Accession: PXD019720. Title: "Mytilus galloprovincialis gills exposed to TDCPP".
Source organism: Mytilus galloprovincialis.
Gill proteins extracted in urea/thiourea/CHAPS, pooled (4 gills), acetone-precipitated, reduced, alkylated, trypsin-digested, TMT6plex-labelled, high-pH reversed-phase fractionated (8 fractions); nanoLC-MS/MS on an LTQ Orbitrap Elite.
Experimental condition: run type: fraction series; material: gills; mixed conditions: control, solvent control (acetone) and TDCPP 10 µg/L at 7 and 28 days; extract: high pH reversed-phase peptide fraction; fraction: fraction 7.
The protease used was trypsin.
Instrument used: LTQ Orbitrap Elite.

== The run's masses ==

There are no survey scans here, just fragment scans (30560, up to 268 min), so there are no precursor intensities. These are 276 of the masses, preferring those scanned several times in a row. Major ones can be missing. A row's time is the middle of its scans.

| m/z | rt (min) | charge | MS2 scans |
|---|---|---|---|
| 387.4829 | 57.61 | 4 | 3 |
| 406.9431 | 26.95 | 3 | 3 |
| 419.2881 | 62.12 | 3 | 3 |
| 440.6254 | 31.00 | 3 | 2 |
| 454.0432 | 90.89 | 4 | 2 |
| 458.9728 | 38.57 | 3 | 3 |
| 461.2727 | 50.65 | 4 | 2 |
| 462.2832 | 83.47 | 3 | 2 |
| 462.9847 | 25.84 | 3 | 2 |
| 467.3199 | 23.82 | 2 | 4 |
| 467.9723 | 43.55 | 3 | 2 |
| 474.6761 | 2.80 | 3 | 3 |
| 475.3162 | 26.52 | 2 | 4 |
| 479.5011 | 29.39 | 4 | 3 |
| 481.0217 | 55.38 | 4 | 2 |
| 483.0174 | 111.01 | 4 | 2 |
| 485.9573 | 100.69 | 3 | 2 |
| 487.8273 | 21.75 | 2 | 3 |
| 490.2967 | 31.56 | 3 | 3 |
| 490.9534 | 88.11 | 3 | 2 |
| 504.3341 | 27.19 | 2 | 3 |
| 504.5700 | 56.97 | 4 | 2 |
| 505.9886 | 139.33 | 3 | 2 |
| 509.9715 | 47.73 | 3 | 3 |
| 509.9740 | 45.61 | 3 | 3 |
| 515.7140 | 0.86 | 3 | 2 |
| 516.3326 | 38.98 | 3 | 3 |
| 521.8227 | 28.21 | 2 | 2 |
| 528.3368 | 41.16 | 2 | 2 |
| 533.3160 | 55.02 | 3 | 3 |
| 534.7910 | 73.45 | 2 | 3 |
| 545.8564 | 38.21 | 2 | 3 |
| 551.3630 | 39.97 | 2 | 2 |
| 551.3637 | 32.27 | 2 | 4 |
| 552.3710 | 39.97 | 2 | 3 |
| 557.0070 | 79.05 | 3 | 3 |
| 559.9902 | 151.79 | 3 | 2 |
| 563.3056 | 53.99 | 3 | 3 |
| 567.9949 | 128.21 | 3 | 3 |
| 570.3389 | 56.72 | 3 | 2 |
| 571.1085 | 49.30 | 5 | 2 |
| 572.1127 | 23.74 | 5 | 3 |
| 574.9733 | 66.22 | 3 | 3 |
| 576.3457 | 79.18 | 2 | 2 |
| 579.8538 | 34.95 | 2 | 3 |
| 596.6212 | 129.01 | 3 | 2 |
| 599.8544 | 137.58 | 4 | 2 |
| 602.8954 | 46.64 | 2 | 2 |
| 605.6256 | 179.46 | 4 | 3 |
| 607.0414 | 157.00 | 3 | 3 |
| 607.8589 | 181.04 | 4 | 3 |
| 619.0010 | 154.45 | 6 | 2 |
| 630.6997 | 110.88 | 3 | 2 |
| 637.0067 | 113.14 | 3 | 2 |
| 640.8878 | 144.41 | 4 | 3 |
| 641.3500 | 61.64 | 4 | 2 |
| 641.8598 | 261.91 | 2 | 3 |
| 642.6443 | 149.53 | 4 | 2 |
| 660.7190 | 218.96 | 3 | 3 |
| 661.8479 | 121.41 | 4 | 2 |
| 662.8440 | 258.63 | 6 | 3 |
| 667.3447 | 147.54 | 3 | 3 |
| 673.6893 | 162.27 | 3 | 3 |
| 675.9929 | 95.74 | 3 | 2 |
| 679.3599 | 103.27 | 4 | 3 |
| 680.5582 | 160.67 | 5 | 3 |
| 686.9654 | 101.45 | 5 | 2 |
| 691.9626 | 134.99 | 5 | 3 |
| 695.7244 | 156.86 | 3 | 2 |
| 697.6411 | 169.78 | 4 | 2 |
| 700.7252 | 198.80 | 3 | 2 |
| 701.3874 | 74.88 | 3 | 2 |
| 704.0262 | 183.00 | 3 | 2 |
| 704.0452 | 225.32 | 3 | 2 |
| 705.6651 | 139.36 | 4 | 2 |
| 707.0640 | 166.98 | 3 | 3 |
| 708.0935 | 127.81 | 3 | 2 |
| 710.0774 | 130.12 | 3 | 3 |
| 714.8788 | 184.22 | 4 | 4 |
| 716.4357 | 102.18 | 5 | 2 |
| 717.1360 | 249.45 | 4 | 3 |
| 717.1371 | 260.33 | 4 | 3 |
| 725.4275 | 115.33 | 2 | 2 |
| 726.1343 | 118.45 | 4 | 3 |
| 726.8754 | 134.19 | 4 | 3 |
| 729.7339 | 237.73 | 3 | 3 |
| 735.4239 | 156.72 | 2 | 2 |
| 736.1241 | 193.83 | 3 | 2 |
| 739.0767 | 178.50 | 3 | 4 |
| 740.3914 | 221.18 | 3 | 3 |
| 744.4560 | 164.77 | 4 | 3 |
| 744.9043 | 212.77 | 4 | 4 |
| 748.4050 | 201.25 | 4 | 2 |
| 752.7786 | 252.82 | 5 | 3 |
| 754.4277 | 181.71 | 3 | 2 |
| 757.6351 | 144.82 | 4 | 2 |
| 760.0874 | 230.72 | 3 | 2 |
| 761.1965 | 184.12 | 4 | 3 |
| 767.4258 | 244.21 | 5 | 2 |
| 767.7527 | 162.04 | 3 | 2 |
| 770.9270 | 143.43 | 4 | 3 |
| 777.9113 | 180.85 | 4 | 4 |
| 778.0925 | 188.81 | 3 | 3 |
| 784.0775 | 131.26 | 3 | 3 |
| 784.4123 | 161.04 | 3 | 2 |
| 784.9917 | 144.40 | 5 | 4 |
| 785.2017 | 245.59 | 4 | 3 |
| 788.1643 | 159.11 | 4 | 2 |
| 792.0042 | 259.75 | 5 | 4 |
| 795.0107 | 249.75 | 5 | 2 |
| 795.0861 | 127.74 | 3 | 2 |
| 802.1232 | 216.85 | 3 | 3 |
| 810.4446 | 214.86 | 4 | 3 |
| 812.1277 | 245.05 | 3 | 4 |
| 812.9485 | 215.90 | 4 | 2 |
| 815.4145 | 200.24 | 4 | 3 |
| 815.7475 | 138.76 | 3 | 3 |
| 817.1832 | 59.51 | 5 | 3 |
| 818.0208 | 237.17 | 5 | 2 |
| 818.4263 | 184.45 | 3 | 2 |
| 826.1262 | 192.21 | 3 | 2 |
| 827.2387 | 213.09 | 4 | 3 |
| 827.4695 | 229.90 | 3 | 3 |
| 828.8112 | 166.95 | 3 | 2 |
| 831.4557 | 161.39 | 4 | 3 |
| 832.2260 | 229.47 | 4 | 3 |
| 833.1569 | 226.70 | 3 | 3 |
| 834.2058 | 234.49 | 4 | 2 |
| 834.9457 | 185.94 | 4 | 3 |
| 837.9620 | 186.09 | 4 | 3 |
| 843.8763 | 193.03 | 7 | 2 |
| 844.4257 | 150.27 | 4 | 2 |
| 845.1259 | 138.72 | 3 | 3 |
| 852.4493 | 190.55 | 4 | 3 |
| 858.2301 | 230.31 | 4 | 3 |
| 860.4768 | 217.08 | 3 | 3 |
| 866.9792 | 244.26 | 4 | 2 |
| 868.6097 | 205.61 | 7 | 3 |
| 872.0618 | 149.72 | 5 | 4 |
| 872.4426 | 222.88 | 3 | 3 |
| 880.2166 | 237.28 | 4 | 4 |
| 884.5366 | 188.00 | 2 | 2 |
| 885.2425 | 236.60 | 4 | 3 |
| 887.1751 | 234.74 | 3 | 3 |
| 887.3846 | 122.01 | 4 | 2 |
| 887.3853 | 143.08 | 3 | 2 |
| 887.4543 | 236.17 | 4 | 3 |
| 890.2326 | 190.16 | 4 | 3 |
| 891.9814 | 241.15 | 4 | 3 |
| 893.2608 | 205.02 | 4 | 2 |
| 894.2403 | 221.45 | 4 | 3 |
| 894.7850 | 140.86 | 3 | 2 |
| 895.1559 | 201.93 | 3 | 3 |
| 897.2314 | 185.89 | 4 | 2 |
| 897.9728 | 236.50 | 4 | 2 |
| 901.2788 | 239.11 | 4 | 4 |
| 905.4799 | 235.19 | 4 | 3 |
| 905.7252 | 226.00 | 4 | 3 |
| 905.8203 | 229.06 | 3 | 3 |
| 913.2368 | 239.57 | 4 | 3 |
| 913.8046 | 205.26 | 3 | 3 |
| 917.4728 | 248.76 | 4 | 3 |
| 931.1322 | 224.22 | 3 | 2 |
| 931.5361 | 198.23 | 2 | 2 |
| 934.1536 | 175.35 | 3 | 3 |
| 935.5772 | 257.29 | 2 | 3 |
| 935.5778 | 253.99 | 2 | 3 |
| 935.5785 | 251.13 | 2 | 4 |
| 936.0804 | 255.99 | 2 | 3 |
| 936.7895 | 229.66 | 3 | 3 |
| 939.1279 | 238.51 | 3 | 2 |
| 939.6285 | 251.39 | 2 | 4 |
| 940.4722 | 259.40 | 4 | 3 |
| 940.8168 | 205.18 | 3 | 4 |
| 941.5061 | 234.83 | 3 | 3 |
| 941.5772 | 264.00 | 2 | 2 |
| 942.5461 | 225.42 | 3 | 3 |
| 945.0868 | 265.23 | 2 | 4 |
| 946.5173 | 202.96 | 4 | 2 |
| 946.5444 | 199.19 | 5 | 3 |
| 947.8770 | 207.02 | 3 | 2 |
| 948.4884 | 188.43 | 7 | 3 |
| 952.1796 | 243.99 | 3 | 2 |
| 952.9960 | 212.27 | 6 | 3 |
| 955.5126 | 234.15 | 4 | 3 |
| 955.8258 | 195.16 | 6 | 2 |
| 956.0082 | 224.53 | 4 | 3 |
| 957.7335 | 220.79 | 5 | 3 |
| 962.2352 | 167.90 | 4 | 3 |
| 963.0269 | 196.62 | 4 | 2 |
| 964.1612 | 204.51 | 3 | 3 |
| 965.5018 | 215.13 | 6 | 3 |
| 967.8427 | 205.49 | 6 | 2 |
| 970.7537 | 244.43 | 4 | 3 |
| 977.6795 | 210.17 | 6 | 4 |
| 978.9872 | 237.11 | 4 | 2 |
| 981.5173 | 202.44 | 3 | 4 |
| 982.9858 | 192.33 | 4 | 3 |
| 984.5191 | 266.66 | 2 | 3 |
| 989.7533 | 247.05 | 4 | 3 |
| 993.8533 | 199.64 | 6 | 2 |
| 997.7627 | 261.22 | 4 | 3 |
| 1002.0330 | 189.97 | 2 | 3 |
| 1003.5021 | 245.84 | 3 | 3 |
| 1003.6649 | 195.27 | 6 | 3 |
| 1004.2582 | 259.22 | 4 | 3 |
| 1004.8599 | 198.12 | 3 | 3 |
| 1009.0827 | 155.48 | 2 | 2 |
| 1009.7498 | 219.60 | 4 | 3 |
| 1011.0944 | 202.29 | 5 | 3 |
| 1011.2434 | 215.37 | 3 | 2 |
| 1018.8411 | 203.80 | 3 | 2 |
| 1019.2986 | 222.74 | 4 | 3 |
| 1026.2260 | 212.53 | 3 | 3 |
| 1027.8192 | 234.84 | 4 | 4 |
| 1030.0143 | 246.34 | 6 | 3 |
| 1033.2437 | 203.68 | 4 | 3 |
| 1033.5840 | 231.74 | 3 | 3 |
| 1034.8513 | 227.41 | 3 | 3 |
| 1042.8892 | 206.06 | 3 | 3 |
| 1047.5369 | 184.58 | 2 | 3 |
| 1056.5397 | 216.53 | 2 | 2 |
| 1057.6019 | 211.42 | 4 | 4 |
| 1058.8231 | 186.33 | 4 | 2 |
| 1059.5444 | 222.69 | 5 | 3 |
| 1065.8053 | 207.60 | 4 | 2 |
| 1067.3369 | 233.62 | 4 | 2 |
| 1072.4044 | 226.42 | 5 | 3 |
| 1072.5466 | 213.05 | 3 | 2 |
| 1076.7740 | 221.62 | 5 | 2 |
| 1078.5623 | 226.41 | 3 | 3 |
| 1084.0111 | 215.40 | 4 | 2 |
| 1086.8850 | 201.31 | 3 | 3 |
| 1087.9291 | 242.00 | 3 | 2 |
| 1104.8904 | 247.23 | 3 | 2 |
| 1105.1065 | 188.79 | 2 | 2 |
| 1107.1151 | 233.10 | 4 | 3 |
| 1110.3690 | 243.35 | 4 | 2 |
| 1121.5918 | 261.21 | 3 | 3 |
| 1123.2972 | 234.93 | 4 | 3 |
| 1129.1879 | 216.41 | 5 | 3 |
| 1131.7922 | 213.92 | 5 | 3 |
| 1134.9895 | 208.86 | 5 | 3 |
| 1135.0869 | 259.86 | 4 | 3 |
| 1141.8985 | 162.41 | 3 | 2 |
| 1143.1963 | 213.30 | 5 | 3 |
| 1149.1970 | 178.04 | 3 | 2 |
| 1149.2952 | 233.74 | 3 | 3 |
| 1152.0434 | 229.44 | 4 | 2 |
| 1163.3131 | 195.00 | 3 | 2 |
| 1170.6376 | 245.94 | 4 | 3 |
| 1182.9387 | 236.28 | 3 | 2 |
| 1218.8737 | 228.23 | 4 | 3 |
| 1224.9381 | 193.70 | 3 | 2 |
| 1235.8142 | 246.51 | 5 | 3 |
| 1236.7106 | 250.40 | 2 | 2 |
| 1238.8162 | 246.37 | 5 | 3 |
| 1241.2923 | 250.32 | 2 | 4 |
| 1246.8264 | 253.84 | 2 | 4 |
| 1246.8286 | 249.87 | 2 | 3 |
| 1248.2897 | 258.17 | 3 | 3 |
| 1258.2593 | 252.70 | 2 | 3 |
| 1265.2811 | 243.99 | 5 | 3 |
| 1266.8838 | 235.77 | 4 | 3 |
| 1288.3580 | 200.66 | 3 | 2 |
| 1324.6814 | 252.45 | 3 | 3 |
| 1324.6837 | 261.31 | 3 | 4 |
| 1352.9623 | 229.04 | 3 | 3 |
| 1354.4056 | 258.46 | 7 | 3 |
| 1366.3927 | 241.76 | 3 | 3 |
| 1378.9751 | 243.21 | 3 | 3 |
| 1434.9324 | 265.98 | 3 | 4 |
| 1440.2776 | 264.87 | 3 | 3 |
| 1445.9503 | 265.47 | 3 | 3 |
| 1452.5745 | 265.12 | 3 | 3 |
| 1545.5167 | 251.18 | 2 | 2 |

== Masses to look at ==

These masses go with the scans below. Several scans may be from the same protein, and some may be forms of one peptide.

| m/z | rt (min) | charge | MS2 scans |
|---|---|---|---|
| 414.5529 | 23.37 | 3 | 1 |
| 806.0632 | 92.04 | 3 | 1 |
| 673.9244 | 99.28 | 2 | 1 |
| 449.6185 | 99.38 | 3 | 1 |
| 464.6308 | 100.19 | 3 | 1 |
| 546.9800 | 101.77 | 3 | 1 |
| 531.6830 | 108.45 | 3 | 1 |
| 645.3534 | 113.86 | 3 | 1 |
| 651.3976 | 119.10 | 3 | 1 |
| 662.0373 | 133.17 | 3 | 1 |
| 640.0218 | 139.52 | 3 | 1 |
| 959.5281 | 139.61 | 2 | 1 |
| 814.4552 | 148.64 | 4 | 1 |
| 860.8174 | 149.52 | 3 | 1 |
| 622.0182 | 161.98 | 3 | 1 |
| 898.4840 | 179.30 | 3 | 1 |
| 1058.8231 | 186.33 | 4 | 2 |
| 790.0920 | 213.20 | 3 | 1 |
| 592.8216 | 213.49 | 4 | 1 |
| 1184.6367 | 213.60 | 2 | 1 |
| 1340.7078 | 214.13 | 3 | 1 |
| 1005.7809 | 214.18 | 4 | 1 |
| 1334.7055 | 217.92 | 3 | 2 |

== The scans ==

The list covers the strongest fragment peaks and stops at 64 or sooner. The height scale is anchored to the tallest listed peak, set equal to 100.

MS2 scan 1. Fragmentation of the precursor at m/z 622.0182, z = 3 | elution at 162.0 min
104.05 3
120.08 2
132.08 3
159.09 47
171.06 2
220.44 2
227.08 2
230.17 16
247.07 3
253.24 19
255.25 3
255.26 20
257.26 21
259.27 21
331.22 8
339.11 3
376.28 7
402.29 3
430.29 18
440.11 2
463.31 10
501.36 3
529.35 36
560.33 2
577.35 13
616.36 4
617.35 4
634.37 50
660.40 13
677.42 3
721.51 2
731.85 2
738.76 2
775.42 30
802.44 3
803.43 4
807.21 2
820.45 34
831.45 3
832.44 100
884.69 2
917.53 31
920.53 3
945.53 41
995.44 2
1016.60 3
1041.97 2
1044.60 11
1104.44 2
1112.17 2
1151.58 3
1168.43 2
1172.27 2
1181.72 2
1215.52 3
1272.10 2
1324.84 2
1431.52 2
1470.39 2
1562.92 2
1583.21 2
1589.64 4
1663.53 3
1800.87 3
Possible peptides:
* [+229.1629]-TVVMDGLVWGNSK[+229.1629] [99%]
Source protein: Elongation factor 1-delta (MGAL_10B031759, A0A8B6E013)
Peak annotations: y1 +K[+229.1629] (376.28), y2 +S (463.31), y3 +N (577.35), y4 +G (634.37), y5 +W (820.45), b1 +[+229.1629]-T (331.22), b2 +V (430.29), b3 +V (529.35), b4 +M (660.40), b5 +D (775.42), b6 +G (832.44), b7 +L (945.53), b8 +V (1044.60), y3-NH3 (560.33), y4-H2O (616.36), y4-NH3 (617.35), y5-H2O (802.44), y5-NH3 (803.43), a2 (402.29), a3 (501.36), a7 (917.53), a8 (1016.60), int. MD (247.07), Imm-M (104.05), Imm-W (159.09), intact tag (230.17)

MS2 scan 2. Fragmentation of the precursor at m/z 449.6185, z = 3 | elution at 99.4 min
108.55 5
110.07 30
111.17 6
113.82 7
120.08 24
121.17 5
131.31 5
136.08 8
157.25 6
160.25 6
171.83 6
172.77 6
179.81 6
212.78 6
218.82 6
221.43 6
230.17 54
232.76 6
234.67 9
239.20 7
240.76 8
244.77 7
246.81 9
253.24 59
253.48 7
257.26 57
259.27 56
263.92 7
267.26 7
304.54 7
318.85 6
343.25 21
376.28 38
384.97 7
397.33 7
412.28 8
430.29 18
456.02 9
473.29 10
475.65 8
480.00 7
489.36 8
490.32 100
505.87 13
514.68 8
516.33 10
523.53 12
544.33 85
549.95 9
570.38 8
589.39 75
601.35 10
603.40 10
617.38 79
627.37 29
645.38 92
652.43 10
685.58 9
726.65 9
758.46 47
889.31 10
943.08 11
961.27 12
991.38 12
Possible peptides:
* [+229.1629]-LSNTIVNK[+229.1629] [99%]
Source protein: Uncharacterized protein (MGAL_10B086824, A0A8B6F9D5)
Peak annotations: y1 +K[+229.1629] (376.28), y2 +N (490.32), y3 +V (589.39), b1 +[+229.1629]-L (343.25), b2 +S (430.29), b3 +N (544.33), b4 +T (645.38), b5 +I (758.46), y2-NH3 (473.29), b2-H2O (412.28), b4-H2O (627.37), a3 (516.33), a4 (617.38), intact tag (230.17)

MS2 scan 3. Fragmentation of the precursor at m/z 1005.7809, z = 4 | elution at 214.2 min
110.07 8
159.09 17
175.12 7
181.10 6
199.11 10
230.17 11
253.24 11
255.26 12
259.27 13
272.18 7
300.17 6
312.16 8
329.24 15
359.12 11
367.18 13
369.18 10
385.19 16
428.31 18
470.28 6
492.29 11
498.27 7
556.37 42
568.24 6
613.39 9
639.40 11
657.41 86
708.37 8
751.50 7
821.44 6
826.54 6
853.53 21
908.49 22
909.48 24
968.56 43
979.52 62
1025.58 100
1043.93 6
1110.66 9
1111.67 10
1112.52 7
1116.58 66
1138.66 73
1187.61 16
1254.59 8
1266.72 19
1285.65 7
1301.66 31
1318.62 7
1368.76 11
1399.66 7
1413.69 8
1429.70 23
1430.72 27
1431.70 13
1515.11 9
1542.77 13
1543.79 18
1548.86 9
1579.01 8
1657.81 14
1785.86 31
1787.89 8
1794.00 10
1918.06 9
Possible peptides:
* [+229.1629]-VVQTPVDGIQTPTWILAADGADIQNAHASLSEIGFR [99%]
Source protein: Uncharacterized protein (MGAL_10B059745, A0A8B6DMI2)
Peak annotations: y1 +R (175.12), y4 +IGF (492.29), y6 +SE (708.37), y8 +SL (908.49), y9 +A (979.52), y10 +H (1116.58), y11 +A (1187.61), y12 +N (1301.66), b1 +[+229.1629]-V (329.24), b2 +V (428.31), b3 +Q (556.37), b4 +T (657.41), b6 +PV (853.53), b7 +D (968.56), b8 +G (1025.58), b9 +I (1138.66), b10 +Q (1266.72), y34-H2O++ (1787.89), b4-H2O (639.40), b13-NH3 (1548.86), int. TP-H2O (181.10), int. TP (199.11), int. WI-CO (272.18), int. WI (300.17), int. PVD (312.16), int. DGAD (359.12), int. PTW-H2O (367.18), int. PVDG (369.18), int. PTW (385.19), int. PTWI (498.27), Imm-H (110.07), Imm-W (159.09), intact tag (230.17)

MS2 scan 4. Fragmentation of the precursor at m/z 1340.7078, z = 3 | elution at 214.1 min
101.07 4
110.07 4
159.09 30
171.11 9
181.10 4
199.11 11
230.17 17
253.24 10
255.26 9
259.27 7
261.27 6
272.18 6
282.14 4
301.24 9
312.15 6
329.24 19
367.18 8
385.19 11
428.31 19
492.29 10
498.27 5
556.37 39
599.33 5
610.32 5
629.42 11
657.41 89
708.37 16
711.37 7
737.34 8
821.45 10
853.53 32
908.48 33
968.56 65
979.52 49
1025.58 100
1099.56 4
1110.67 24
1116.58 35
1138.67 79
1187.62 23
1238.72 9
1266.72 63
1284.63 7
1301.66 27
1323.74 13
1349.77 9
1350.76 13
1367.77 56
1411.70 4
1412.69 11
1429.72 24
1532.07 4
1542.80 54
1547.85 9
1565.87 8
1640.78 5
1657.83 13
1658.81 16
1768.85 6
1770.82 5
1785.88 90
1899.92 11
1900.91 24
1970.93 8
The same neutral mass as scan 3, in a different charge state and at about the same time. Shared peaks include scan 3's b10, y4, y6, y8, y9, y10, y11 and y12.
Possible peptides:
* [+229.1629]-VVQTPVDGIQTPTWILAADGADIQNAHASLSEIGFR [99%]
Source protein: Uncharacterized protein (MGAL_10B059745, A0A8B6DMI2)
Peak annotations: y4 (492.29), y6 +SE (708.37), y7 +L (821.45), y8 +S (908.48), y9 +A (979.52), y10 +H (1116.58), y11 +A (1187.62), y12 +N (1301.66), y13 +Q (1429.72), y14 +I (1542.80), y15 +D (1657.83), y17 +GA (1785.88), y18 +D (1900.91), b1 +[+229.1629]-V (329.24), b2 +V (428.31), b3 +Q (556.37), b4 +T (657.41), b6 +PV (853.53), b7 +D (968.56), b8 +G (1025.58), b9 +I (1138.67), b10 +Q (1266.72), b11 +T (1367.77), b13 +PT (1565.87), y10-NH3 (1099.56), y12-NH3 (1284.63), y13-H2O (1411.70), y13-NH3 (1412.69), y17-NH3 (1768.85), b11-H2O (1349.77), a1 (301.24), a4 (629.42), a9 (1110.67), a10 (1238.72), int. GI (171.11), int. TP-H2O (181.10), int. TP (199.11), int. PVD (312.15), int. PTW-H2O (367.18), int. PTW (385.19), int. PTWI (498.27), int. PVDGIQ (610.32), Imm-Q (101.07), Imm-H (110.07), Imm-W (159.09), intact tag (230.17)

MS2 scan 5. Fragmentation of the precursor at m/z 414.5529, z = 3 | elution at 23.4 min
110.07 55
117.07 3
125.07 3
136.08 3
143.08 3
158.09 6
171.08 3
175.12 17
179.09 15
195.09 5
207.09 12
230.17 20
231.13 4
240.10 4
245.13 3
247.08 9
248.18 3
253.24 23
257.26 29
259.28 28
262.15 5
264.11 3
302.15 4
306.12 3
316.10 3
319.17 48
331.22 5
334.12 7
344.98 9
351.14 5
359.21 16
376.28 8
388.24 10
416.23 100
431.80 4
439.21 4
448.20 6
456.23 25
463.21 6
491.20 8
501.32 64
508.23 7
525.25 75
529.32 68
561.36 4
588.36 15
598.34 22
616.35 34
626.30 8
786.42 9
Possible peptides:
* [+229.1629]-EGLSTS[-18.0106]HGSR [90%]
Source protein: VWFA domain-containing protein (MGAL_10B003084, A0A8B6ELM7)
Peak annotations: y1 +R (175.12), y2 +S (262.15), y3 +G (319.17), y4 +H (456.23), y5 +S[-18.0106] (525.25), y6 +T (626.30), b1 +[+229.1629]-E (359.21), b2 +G (416.23), b3 +L (529.32), b4 +S (616.35), b6 +TS[-18.0106] (786.42), y1-NH3 (158.09), y2-NH3 (245.13), y3-NH3 (302.15), y4-NH3 (439.21), y5-NH3 (508.23), b4-H2O (598.34), a1 (331.22), a2 (388.24), a3 (501.32), a4 (588.36), int. TS[-18.0106]-CO (143.08), int. TS[-18.0106] (171.08), int. S[-18.0106]H-CO (179.09), int. HG (195.09), int. S[-18.0106]H (207.09), int. S[-18.0106]HG (264.11), int. S[-18.0106]HGS (351.14), Imm-H (110.07), intact tag (230.17)

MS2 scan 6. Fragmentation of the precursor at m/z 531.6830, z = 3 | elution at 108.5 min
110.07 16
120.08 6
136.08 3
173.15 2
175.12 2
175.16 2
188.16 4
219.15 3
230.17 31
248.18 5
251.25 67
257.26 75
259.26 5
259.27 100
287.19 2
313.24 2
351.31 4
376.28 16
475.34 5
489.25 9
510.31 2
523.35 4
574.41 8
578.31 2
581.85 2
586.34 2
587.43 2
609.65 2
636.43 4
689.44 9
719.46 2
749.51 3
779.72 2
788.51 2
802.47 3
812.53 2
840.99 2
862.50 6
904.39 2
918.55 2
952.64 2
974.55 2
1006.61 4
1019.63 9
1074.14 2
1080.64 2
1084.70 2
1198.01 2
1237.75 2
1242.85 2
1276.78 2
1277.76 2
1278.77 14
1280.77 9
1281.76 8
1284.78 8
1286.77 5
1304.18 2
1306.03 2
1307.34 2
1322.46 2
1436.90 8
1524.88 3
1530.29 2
Possible peptides:
* [+229.1629]-K[+229.1629]FAVDVVK[+229.1629] [90%]
Source protein: VWFA domain-containing protein (MGAL_10B003084, A0A8B6ELM7)
Peak annotations: y1 +K[+229.1629] (376.28), y2 +V (475.34), y3 +V (574.41), y4 +D (689.44), y5 +V (788.51), y7 +FA (1006.61), b1 +[+229.1629]-K[+229.1629] (587.43), b5 (1019.63), b5++ (510.31), Imm-F (120.08), intact tag (230.17)

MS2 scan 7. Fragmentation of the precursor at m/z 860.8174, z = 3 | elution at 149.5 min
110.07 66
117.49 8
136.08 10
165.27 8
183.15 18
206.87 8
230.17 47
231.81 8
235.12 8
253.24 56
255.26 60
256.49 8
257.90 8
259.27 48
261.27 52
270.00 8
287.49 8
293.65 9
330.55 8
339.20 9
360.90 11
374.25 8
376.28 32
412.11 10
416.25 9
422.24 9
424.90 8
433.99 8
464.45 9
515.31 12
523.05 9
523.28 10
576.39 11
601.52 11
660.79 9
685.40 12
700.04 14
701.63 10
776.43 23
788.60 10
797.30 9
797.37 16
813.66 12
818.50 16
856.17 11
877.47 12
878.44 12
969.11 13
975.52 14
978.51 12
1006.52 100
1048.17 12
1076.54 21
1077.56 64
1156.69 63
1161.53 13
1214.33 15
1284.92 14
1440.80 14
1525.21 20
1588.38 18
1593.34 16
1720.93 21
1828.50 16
Possible peptides:
* [+229.1629]-WVFNTEAHPLPIQGANTVK[+229.1629] [99%]
Source protein: alpha-1,2-Mannosidase (MGAL_10B067282, A0A8B6CP29)
Peak annotations: y1 +K[+229.1629] (376.28), y3 +TV (576.39), y6 +GAN (818.50), y9 +PIQ (1156.69), b1 +[+229.1629]-W (416.25), b2 +V (515.31), b4 +FN (776.43), b5 +T (877.47), b6 +E (1006.52), b7 +A (1077.56), int. PIQ (339.20), Imm-H (110.07), intact tag (230.17)

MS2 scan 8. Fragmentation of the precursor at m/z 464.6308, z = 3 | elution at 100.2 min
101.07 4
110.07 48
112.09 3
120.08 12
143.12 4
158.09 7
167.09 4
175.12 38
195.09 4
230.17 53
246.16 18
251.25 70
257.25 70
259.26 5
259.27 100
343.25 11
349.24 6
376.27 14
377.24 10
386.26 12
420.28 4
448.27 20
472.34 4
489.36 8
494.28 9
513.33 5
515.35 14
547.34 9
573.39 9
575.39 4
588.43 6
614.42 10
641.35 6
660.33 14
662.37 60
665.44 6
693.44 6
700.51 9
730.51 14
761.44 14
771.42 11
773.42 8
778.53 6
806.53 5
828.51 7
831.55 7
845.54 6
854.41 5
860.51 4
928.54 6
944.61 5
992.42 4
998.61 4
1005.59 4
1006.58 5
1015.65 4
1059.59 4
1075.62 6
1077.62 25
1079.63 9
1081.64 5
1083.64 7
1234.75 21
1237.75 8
Possible peptides:
* [+229.1629]-FAVDVVK[+229.1629]R [99%]
Source protein: VWFA domain-containing protein (MGAL_10B003084, A0A8B6ELM7)
Peak annotations: y1 +R (175.12), y4 +VVK[+229.1629] (730.51), y5 +D (845.54), y6 +V (944.61), y7 +A (1015.65), b1 +[+229.1629]-F (377.24), b2 +A (448.27), b3 +V (547.34), b4 +D (662.37), b5 +V (761.44), b6 +V (860.51), y1-NH3 (158.09), y2-NH3 (515.35), y3-NH3 (614.42), y5-NH3 (828.51), y7-NH3 (998.61), a1 (349.24), a2 (420.28), Imm-R-NH3 (112.09), Imm-F (120.08), intact tag (230.17)

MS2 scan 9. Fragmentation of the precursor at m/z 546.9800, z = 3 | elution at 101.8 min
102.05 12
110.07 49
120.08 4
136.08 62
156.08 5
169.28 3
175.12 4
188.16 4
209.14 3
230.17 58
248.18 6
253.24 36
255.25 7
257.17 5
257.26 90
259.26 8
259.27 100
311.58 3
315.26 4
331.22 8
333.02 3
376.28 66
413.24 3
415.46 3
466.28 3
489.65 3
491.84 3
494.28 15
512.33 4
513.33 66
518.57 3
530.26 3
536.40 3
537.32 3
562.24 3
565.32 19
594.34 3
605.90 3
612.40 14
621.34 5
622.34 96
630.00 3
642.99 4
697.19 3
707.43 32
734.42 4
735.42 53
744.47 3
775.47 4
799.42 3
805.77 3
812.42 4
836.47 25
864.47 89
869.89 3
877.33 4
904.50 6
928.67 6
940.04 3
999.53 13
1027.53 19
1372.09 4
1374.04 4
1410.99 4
Possible peptides:
* [+229.1629]-TYAGLEYVHK[+229.1629] [99%]
Source protein: VWFA domain-containing protein (MGAL_10B003084, A0A8B6ELM7)
Peak annotations: y1 +K[+229.1629] (376.28), y2 +H (513.33), y2++ (257.17), y3 +V (612.40), y4 +Y (775.47), y5 +E (904.50), b1 +[+229.1629]-T (331.22), b2 +Y (494.28), b3 +A (565.32), b4 +G (622.34), b5 +L (735.42), b6 +E (864.47), b7 +Y (1027.53), a2 (466.28), a3 (537.32), a4 (594.34), a5 (707.43), a6 (836.47), a7 (999.53), Imm-E (102.05), Imm-H (110.07), Imm-Y (136.08), intact tag (230.17)

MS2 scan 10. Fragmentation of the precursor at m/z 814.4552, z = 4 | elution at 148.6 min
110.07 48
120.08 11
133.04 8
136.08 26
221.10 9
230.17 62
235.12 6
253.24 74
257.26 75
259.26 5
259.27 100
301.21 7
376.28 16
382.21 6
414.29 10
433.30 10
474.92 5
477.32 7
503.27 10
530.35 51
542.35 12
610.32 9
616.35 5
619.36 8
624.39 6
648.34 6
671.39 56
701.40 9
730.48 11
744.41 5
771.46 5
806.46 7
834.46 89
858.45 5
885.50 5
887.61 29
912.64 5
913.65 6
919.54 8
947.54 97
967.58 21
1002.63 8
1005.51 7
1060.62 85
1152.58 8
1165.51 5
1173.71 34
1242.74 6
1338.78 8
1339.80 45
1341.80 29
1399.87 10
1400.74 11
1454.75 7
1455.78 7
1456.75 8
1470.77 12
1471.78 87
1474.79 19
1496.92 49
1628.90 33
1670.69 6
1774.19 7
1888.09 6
Possible peptides:
* [+229.1629]-ALQEYILIC[+57.0215]C[+57.0215]QHPGGGLIDK[+229.1629]PGK[+229.1629] [99%]
Source protein: Protein farnesyltransferase subunit beta (MGAL_10B024432, A0A8B6CJ53)
Peak annotations: y1 +K[+229.1629] (376.28), y2 +G (433.30), y3 +P (530.35), y4 +K[+229.1629] (887.61), y5 +D (1002.63), y10 (1399.87), y11 +P (1496.92), b1 +[+229.1629]-A (301.21), b2 +L (414.29), b3 +Q (542.35), b4 +E (671.39), b5 +Y (834.46), b6 +I (947.54), b7 +L (1060.62), b8 +I (1173.71), a5 (806.46), a6 (919.54), int. HP (235.12), int. PGGGL (382.21), Imm-H (110.07), Imm-C(cam) (133.04), Imm-Y (136.08), intact tag (230.17)

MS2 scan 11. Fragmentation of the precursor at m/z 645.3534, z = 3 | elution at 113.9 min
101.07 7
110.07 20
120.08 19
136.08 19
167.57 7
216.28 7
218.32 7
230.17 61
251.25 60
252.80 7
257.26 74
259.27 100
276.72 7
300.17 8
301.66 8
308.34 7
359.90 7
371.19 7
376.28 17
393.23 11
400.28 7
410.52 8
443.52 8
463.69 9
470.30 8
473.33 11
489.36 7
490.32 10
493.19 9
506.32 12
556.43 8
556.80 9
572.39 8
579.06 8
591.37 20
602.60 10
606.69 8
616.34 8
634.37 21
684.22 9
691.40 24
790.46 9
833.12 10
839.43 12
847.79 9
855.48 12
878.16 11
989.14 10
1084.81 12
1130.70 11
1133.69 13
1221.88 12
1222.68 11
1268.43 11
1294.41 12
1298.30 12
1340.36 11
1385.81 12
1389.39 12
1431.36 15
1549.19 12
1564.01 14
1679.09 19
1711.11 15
Possible peptides:
* [+229.1629]-YLQGM[+15.9949]QLTYTNK[+229.1629] [99%]
Source protein: VWFA domain-containing protein (MGAL_10B003084, A0A8B6ELM7)
Peak annotations: y1 +K[+229.1629] (376.28), y2 +N (490.32), y3 +T (591.37), y5 +TY (855.48), b1 +[+229.1629]-Y (393.23), b2 +L (506.32), b3 +Q (634.37), b4 +G (691.40), Imm-Q (101.07), Imm-Y (136.08), intact tag (230.17)

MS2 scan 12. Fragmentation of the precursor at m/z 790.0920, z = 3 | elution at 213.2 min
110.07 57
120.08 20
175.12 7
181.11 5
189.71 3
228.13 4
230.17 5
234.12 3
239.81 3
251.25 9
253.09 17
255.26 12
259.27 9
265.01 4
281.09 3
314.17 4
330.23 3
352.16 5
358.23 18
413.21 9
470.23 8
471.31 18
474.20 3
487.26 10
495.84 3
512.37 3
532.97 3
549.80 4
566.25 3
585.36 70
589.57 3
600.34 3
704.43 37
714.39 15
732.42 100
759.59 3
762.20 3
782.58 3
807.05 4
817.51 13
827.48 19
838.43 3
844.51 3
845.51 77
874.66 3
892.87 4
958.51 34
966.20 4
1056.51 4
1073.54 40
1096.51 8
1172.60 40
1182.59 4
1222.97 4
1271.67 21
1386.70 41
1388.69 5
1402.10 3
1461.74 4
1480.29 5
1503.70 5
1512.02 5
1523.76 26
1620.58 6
Possible peptides:
* [+229.1629]-QINFIHDVVDMLNIGPGTR [99%]
Source protein: VWFA domain-containing protein (MGAL_10B003084, A0A8B6ELM7)
Peak annotations: y1 +R (175.12), y5 (487.26), y6 +I (600.34), y7 +N (714.39), y8 +L (827.48), y9 +M (958.51), y10 +D (1073.54), y11 +V (1172.60), y12 +V (1271.67), y13 +D (1386.70), y14 +H (1523.76), b1 +[+229.1629]-Q (358.23), b2 +I (471.31), b3 +N (585.36), b4 +F (732.42), b5 +I (845.51), y4-NH3 (413.21), y5-NH3 (470.23), y10-NH3 (1056.51), a1 (330.23), a4 (704.43), a5 (817.51), int. IN (228.13), int. HD (253.09), int. DVV (314.17), int. HDV (352.16), int. DMLN (474.20), Imm-H (110.07), Imm-F (120.08), intact tag (230.17)

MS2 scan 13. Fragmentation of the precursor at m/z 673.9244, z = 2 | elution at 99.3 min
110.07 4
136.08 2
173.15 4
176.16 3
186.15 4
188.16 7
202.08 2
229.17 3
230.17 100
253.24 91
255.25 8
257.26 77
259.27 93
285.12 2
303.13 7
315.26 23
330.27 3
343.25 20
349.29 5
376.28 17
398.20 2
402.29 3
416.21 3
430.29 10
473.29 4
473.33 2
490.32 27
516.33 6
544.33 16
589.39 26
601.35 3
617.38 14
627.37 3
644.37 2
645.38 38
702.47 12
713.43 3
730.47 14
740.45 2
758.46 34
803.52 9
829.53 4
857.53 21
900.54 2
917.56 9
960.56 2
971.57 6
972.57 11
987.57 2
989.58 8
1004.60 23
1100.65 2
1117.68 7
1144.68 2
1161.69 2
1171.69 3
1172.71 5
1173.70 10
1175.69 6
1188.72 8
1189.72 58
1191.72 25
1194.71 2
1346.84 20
The same neutral mass as scan 2, at another charge and at about the same time. The peaks in common include scan 2's b1, b2, b3, b4, b5, y1, y2 and y3.
Possible peptides:
* [+229.1629]-LSNTIVNK[+229.1629] [99%]
Source protein: Uncharacterized protein (MGAL_10B086824, A0A8B6F9D5)
Peak annotations: y1 +K[+229.1629] (376.28), y2 +N (490.32), y3 +V (589.39), y4 +I (702.47), y5 +T (803.52), y6 +N (917.56), y7 +S (1004.60), b1 +[+229.1629]-L (343.25), b2 +S (430.29), b3 +N (544.33), b4 +T (645.38), b5 +I (758.46), b6 +V (857.53), b7 +N (971.57), y2-NH3 (473.29), y6-NH3 (900.54), y7-NH3 (987.57), b4-H2O (627.37), b5-H2O (740.45), a1 (315.26), a2 (402.29), a3 (516.33), a4 (617.38), a5 (730.47), a6 (829.53), p (1346.84), int. SNT-H2O (285.12), int. SNT (303.13), int. SNTI (416.21), intact tag (230.17)

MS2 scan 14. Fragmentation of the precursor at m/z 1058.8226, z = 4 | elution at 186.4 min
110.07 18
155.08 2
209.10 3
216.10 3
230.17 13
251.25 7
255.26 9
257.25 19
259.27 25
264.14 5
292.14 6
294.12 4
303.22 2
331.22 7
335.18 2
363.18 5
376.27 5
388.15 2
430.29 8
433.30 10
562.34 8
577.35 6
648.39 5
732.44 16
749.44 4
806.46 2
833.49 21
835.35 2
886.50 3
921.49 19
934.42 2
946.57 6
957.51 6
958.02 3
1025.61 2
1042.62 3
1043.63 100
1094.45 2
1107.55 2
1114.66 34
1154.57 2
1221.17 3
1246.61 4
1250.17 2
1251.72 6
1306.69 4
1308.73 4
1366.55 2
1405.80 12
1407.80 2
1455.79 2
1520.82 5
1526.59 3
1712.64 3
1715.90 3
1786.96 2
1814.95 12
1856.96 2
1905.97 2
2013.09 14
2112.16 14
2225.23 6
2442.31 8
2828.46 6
Possible peptides:
* [+229.1629]-TVFATGN[+0.9840]GERPGIANVVVVLTDGNTNPGHAPITGLEGK[+229.1629] [99%]
Source protein: VWFA domain-containing protein (MGAL_10B003084, A0A8B6ELM7)
Peak annotations: y1 +K[+229.1629] (376.27), y2 +G (433.30), y3 +E (562.34), y5 +GL (732.44), y6 +T (833.49), y7 +I (946.57), y8 +P (1043.63), y9 +A (1114.66), y10 +H (1251.72), y12 +PG (1405.80), b1 +[+229.1629]-T (331.22), b2 +V (430.29), b3 +F (577.35), b4 +A (648.39), b5 +T (749.44), b6 +G (806.46), b7 +N[+0.9840] (921.49), b9 +GE (1107.55), b15 (1715.90), b16 +V (1814.95), b17++ +V (957.51), b18 +V (2013.09), b19 +V (2112.16), b20 +L (2225.23), b22++ +TD (1221.17), b24++ +GN (1306.69), y8-H2O (1025.61), b10-NH3 (1246.61), a1 (303.22), a16 (1786.96), int. PG (155.08), int. HA (209.10), int. NT (216.10), int. PGH (292.14), int. PGHA (363.18), int. TDGN (388.15), Imm-H (110.07), intact tag (230.17)

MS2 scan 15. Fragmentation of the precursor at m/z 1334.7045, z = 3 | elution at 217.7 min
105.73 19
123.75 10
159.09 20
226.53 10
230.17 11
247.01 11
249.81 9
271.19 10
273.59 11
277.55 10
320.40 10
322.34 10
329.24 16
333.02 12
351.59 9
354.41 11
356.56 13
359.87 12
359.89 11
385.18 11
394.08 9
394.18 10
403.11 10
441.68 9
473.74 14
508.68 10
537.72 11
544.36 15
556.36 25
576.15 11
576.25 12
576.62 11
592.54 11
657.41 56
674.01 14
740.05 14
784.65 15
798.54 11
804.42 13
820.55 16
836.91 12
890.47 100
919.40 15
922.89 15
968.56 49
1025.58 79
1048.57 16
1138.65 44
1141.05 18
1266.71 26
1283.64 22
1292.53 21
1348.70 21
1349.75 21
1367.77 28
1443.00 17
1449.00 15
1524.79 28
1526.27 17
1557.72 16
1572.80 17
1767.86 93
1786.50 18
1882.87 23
Possible peptides:
* [+229.1629]-VVQTPVDGIQTPTWILAADGADIQNAHAS[-18.0106]LSEIGFR [20%]
* [+229.1629]-VVQTPVDGIQTPTWILAADGADIQNAHASLS[-18.0106]EIGFR [15%]
* another sequence or form [65%]
Source protein: Uncharacterized protein (MGAL_10B059745, A0A8B6DMI2), if the peptide is right
Peak annotations, assuming the first: y8 (890.47), y12 (1283.64), y14 +IQ (1524.79), y17 +GAD (1767.86), y18 +D (1882.87), b1 +[+229.1629]-V (329.24), b3 +VQ (556.36), b4 +T (657.41), b7 +PVD (968.56), b8 +G (1025.58), b9 +I (1138.65), b10 +Q (1266.71), b11 +T (1367.77), y7-NH3 (804.42), b11-H2O (1349.75), int. PTW (385.18), int. NAHA (394.18), Imm-W (159.09), intact tag (230.17)

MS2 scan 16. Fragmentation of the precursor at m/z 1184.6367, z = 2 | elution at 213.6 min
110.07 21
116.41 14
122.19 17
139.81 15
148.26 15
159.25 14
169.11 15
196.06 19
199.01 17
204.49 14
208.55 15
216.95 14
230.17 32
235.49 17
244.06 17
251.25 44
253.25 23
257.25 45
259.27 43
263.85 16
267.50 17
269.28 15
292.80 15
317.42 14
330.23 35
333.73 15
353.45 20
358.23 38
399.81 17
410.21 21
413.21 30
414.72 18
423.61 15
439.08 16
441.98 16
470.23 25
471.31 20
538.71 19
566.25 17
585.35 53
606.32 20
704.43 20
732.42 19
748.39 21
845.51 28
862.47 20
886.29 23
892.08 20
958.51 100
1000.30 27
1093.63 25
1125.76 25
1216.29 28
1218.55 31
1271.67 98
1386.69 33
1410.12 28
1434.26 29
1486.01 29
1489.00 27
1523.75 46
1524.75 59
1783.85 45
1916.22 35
Same neutral mass as scan 12, in a different charge state and at about the same time. The peaks in common include that scan's b2, b3, b4, b5, y9, y12, y13 and y14.
Possible peptides:
* [+229.1629]-QINFIHDVVDMLNIGPGTR [90%]
Source protein: VWFA domain-containing protein (MGAL_10B003084, A0A8B6ELM7)
Peak annotations: y9 (958.51), y12 +VVD (1271.67), y13 +D (1386.69), y14 +H (1523.75), b1 +[+229.1629]-Q (358.23), b2 +I (471.31), b3 +N (585.35), b4 +F (732.42), b5 +I (845.51), y4-NH3 (413.21), y5-NH3 (470.23), a1 (330.23), a4 (704.43), Imm-H (110.07), intact tag (230.17), y14 iso1 (1524.75)

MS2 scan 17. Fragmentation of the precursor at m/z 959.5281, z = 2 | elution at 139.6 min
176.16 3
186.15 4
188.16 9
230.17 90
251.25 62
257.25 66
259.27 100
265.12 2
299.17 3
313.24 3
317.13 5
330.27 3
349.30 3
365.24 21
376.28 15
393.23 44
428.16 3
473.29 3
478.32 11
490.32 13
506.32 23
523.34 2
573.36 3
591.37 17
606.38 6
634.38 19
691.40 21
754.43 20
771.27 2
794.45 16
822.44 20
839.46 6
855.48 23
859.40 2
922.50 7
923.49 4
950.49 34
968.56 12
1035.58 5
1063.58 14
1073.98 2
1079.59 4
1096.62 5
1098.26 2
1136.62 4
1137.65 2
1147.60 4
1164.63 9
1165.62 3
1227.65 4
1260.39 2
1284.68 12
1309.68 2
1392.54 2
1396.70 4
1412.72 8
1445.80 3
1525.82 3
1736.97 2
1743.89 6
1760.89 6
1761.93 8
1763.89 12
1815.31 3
Against scan 11, the neutral mass is about 16.00 Da lighter. The peaks in common include scan 11's b1, b2, b3, b4, y1, y2, y3 and y5.
Possible peptides:
* [+229.1629]-YLQGMQLTYTNK[+229.1629] [99%]
Source protein: VWFA domain-containing protein (MGAL_10B003084, A0A8B6ELM7)
Peak annotations: y1 +K[+229.1629] (376.28), y2 +N (490.32), y3 +T (591.37), y4 +Y (754.43), y5 +T (855.48), y6 +L (968.56), y7 +Q (1096.62), y9 +GM (1284.68), y11 +LQ (1525.82), b1 +[+229.1629]-Y (393.23), b2 +L (506.32), b3 +Q (634.38), b4 +G (691.40), b5 +M (822.44), b6 +Q (950.49), b7 +L (1063.58), b8 +T (1164.63), y2-NH3 (473.29), y3-H2O (573.36), y7-NH3 (1079.59), b8-NH3 (1147.60), b9-H2O (1309.68), a1 (365.24), a2 (478.32), a3 (606.38), a5 (794.45), a6 (922.50), a7 (1035.58), int. TY (265.12), int. LQG (299.17), int. QGM (317.13), intact tag (230.17)

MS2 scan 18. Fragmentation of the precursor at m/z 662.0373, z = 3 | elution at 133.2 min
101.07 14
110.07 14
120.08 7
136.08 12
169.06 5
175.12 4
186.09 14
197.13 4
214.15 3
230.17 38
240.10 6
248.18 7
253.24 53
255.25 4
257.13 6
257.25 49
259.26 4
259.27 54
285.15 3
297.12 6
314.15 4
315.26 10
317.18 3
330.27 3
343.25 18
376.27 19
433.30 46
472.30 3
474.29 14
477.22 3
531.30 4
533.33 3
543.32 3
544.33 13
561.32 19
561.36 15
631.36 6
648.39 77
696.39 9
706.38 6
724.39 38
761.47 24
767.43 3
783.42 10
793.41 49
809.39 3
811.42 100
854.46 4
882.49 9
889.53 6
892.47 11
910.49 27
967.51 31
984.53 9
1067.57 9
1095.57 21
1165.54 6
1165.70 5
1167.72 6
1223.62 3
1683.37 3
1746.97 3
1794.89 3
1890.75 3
Possible peptides:
* [+229.1629]-IMSYSVGQQLSQGK[+229.1629] [99%]
Source protein: F-actin-capping protein subunit alpha (MGAL_10B035843, A0A8B6DYJ0)
Peak annotations: y1 +K[+229.1629] (376.27), y2 +G (433.30), y3 +Q (561.36), y4 +S (648.39), y5 +L (761.47), y6 +Q (889.53), b1 +[+229.1629]-I (343.25), b2 +M (474.29), b3 +S (561.32), b4 +Y (724.39), b5 +S (811.42), b6 +V (910.49), b7 +G (967.51), b8 +Q (1095.57), b9 +Q (1223.62), y3-NH3 (544.33), y4-NH3 (631.36), b3-H2O (543.32), b4-H2O (706.38), b5-H2O (793.41), b6-H2O (892.47), a1 (315.26), a3 (533.33), a4 (696.39), a5 (783.42), a6 (882.49), a8 (1067.57), int. GQ (186.09), int. VGQ (285.15), int. GQQ (314.15), Imm-Q (101.07), Imm-Y (136.08), intact tag (230.17)

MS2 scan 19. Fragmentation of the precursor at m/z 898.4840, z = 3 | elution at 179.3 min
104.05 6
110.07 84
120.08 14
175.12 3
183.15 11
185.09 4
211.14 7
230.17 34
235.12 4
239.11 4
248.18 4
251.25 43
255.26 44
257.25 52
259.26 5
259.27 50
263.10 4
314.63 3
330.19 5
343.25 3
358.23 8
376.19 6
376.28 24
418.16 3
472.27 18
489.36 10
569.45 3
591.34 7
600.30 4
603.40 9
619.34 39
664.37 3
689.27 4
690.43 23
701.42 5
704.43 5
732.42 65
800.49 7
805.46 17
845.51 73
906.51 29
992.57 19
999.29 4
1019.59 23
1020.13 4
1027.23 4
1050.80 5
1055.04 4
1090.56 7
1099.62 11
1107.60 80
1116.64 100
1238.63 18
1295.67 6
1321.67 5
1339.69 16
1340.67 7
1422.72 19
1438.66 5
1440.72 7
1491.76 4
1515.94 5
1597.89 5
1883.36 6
Possible peptides:
* [+229.1629]-QNFLLFDMTTHPLTDSNIK[+229.1629] [99%]
Source protein: Golgi phosphoprotein 3 (MGAL_10B050106, A0A8B6F603)
Peak annotations: y1 +K[+229.1629] (376.28), y2 +I (489.36), y3 +N (603.40), y4 +S (690.43), y5 +D (805.46), y6 +T (906.51), y7 +L (1019.59), y8 +P (1116.64), b1 +[+229.1629]-Q (358.23), b2 +N (472.27), b3 +F (619.34), b4 +L (732.42), b5 +L (845.51), b6 +F (992.57), b7 +D (1107.60), b8 +M (1238.63), b9 +T (1339.69), b10 +T (1440.72), y8-NH3 (1099.62), b9-H2O (1321.67), b10-H2O (1422.72), a3 (591.34), a4 (704.43), int. PL-CO (183.15), int. PL (211.14), int. HP (235.12), int. TH (239.11), int. FD (263.10), int. LFD (376.19), int. TDSN (418.16), Imm-M (104.05), Imm-H (110.07), Imm-F (120.08), intact tag (230.17)

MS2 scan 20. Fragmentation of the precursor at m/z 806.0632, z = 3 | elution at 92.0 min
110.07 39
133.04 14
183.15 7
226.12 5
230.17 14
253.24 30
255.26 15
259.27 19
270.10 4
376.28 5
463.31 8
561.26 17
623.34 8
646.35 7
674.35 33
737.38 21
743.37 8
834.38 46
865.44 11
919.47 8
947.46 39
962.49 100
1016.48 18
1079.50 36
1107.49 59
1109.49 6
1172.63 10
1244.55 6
Possible peptides:
* [+229.1629]-C[+57.0215]GNIC[+57.0215]LC[+57.0215]HPIPQNC[+57.0215]SK[+229.1629] [99%]
Source protein: Uncharacterized protein (MGAL_10B077385, A0A8B6BXB2)
Peak annotations: y1 +K[+229.1629] (376.28), y2 +S (463.31), y3 +C[+57.0215] (623.34), y4 +N (737.38), y5 +Q (865.44), y6 +P (962.49), y8 +PI (1172.63), b3 +[+229.1629]-C[+57.0215]GN (561.26), b4 +I (674.35), b5 +C[+57.0215] (834.38), b6 +L (947.46), b7 +C[+57.0215] (1107.49), b8 +H (1244.55), a4 (646.35), a6 (919.47), a7 (1079.50), int. PQ (226.12), Imm-H (110.07), Imm-C(cam) (133.04), intact tag (230.17)

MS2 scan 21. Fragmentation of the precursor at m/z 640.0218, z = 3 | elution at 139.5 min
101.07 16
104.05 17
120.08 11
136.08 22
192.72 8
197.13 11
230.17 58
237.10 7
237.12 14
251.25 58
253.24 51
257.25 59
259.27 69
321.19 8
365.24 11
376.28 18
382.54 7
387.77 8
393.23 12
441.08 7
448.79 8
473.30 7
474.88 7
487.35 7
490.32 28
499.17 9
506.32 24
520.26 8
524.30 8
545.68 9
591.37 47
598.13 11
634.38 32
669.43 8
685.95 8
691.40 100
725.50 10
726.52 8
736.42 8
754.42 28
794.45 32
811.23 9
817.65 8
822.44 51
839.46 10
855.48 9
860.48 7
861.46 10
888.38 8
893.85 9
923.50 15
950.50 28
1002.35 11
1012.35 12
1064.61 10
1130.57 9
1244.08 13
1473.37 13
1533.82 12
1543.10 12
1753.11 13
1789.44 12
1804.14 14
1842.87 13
The same neutral mass as scan 17, at another charge and at about the same time. The peaks in common include that scan's b4, b5, b6, y1, y2, y3, y4 and y5.
Possible peptides:
* [+229.1629]-YLQGMQLTYTNK[+229.1629] [99%]
Source protein: VWFA domain-containing protein (MGAL_10B003084, A0A8B6ELM7)
Peak annotations: y1 +K[+229.1629] (376.28), y2 +N (490.32), y3 +T (591.37), y4 +Y (754.42), y5 +T (855.48), b1 +[+229.1629]-Y (393.23), b2 +L (506.32), b3 +Q (634.38), b4 +G (691.40), b5 +M (822.44), b6 +Q (950.50), y2-NH3 (473.30), y4-H2O (736.42), a1 (365.24), a5 (794.45), Imm-Q (101.07), Imm-M (104.05), Imm-Y (136.08), intact tag (230.17)

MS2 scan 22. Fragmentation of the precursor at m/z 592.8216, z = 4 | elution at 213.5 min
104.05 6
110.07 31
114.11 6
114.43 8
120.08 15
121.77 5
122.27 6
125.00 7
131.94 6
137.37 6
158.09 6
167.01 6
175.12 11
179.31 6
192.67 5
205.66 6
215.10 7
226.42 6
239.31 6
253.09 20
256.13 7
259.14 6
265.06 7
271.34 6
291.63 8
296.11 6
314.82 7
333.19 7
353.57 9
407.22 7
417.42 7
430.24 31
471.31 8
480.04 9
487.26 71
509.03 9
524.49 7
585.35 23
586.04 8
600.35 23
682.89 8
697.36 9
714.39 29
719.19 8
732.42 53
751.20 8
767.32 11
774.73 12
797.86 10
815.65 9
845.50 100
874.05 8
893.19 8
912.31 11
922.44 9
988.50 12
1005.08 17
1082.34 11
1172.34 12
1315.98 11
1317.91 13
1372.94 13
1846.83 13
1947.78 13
The same neutral mass as scan 16, at another charge and at about the same time. Shared peaks include that scan's b2, b3, b4 and b5.
Possible peptides:
* [+229.1629]-QINFIHDVVDMLNIGPGTR [99%]
Source protein: VWFA domain-containing protein (MGAL_10B003084, A0A8B6ELM7)
Peak annotations: y1 +R (175.12), y3 +GT (333.19), y4 +P (430.24), y5 +G (487.26), y6 +I (600.35), y7 +N (714.39), b2 +[+229.1629]-QI (471.31), b3 +N (585.35), b4 +F (732.42), b5 +I (845.50), y1-NH3 (158.09), y2-NH3 (259.14), y7-NH3 (697.36), int. DV (215.10), int. HD (253.09), int. PGT (256.13), Imm-M (104.05), Imm-H (110.07), Imm-F (120.08)

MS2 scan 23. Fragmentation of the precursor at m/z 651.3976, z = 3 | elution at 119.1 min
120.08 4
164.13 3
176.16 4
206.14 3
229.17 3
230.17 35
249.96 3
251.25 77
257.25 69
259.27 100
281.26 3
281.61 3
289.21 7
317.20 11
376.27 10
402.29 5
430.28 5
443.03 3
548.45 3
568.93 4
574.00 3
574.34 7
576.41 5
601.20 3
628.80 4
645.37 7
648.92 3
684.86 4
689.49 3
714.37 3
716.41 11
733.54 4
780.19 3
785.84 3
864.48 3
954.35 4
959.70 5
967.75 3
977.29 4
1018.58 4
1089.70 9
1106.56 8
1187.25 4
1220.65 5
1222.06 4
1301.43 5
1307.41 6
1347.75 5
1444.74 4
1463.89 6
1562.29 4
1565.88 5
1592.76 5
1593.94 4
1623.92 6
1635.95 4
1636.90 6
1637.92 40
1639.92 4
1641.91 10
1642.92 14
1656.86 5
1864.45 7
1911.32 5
Possible peptides:
* [+229.1629]-SIGSAAFNELK[+229.1629]K[+229.1629] [90%]
Source protein: VWFA domain-containing protein (MGAL_10B003084, A0A8B6ELM7)
Peak annotations: y1 +K[+229.1629] (376.27), y5 (1089.70), b1 +[+229.1629]-S (317.20), b2 +I (430.28), b4 +GS (574.34), b5 +A (645.37), b6 +A (716.41), b9 +FNE (1106.56), a1 (289.21), a2 (402.29), Imm-F (120.08), intact tag (230.17)

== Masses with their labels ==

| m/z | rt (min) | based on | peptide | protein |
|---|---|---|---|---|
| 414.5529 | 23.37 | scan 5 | [+229.1629]-EGLSTS[-18.0106]HGSR | VWFA domain-containing protein (A0A8B6ELM7) |
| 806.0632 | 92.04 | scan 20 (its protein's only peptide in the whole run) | [+229.1629]-C[+57.0215]GNIC[+57.0215]LC[+57.0215]HPIPQNC[+57.0215]SK[+229.1629] | Uncharacterized protein (A0A8B6BXB2) (rests on one peptide) |
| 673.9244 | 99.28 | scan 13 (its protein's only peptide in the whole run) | [+229.1629]-LSNTIVNK[+229.1629] | Uncharacterized protein (A0A8B6F9D5) (rests on one peptide) |
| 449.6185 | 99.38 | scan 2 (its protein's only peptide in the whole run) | [+229.1629]-LSNTIVNK[+229.1629] | Uncharacterized protein (A0A8B6F9D5) (rests on one peptide) |
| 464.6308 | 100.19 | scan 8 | [+229.1629]-FAVDVVK[+229.1629]R | VWFA domain-containing protein (A0A8B6ELM7) |
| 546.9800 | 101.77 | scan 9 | [+229.1629]-TYAGLEYVHK[+229.1629] | VWFA domain-containing protein (A0A8B6ELM7) |
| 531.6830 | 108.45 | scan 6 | [+229.1629]-K[+229.1629]FAVDVVK[+229.1629] | VWFA domain-containing protein (A0A8B6ELM7) |
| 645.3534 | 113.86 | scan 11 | [+229.1629]-YLQGM[+15.9949]QLTYTNK[+229.1629] | VWFA domain-containing protein (A0A8B6ELM7) |
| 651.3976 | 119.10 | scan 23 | [+229.1629]-SIGSAAFNELK[+229.1629]K[+229.1629] | VWFA domain-containing protein (A0A8B6ELM7) |
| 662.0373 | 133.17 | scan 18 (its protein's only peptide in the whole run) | [+229.1629]-IMSYSVGQQLSQGK[+229.1629] | F-actin-capping protein subunit alpha (A0A8B6DYJ0) (rests on one peptide) |
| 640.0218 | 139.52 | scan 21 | [+229.1629]-YLQGMQLTYTNK[+229.1629] | VWFA domain-containing protein (A0A8B6ELM7) |
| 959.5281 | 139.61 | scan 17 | [+229.1629]-YLQGMQLTYTNK[+229.1629] | VWFA domain-containing protein (A0A8B6ELM7) |
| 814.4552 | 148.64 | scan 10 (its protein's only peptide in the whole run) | [+229.1629]-ALQEYILIC[+57.0215]C[+57.0215]QHPGGGLIDK[+229.1629]PGK[+229.1629] | Protein farnesyltransferase subunit beta (A0A8B6CJ53) (rests on one peptide) |
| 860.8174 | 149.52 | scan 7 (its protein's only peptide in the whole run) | [+229.1629]-WVFNTEAHPLPIQGANTVK[+229.1629] | alpha-1,2-Mannosidase (A0A8B6CP29) (rests on one peptide) |
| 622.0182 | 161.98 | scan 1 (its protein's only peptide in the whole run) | [+229.1629]-TVVMDGLVWGNSK[+229.1629] | Elongation factor 1-delta (A0A8B6E013) (rests on one peptide) |
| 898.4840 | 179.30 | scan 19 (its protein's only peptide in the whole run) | [+229.1629]-QNFLLFDMTTHPLTDSNIK[+229.1629] | Golgi phosphoprotein 3 (A0A8B6F603) (rests on one peptide) |
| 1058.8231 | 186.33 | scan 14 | [+229.1629]-TVFATGN[+0.9840]GERPGIANVVVVLTDGNTNPGHAPITGLEGK[+229.1629] | VWFA domain-containing protein (A0A8B6ELM7) |
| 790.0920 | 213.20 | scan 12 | [+229.1629]-QINFIHDVVDMLNIGPGTR | VWFA domain-containing protein (A0A8B6ELM7) |
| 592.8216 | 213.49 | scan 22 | [+229.1629]-QINFIHDVVDMLNIGPGTR | VWFA domain-containing protein (A0A8B6ELM7) |
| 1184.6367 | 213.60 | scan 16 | [+229.1629]-QINFIHDVVDMLNIGPGTR | VWFA domain-containing protein (A0A8B6ELM7) |
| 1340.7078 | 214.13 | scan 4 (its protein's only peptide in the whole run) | [+229.1629]-VVQTPVDGIQTPTWILAADGADIQNAHASLSEIGFR | Uncharacterized protein (A0A8B6DMI2) (rests on one peptide) |
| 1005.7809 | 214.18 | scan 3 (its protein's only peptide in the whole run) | [+229.1629]-VVQTPVDGIQTPTWILAADGADIQNAHASLSEIGFR | Uncharacterized protein (A0A8B6DMI2) (rests on one peptide) |
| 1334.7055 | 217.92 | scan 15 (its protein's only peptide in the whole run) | [+229.1629]-VVQTPVDGIQTPTWILAADGADIQNAHAS[-18.0106]LSEIGFR (only a guess) | Uncharacterized protein (A0A8B6DMI2), if the peptide is right (rests on one peptide) |

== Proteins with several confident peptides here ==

- Scans 5, 6, 8, 9, 11, 12, 14, 16, 17, 21, 22 and 23: 8 peptides of VWFA domain-containing protein (MGAL_10B003084, A0A8B6ELM7). These scans cover residues 26-44, 89-136, 323-332, 441-460 and 503-514 of its 599 residues.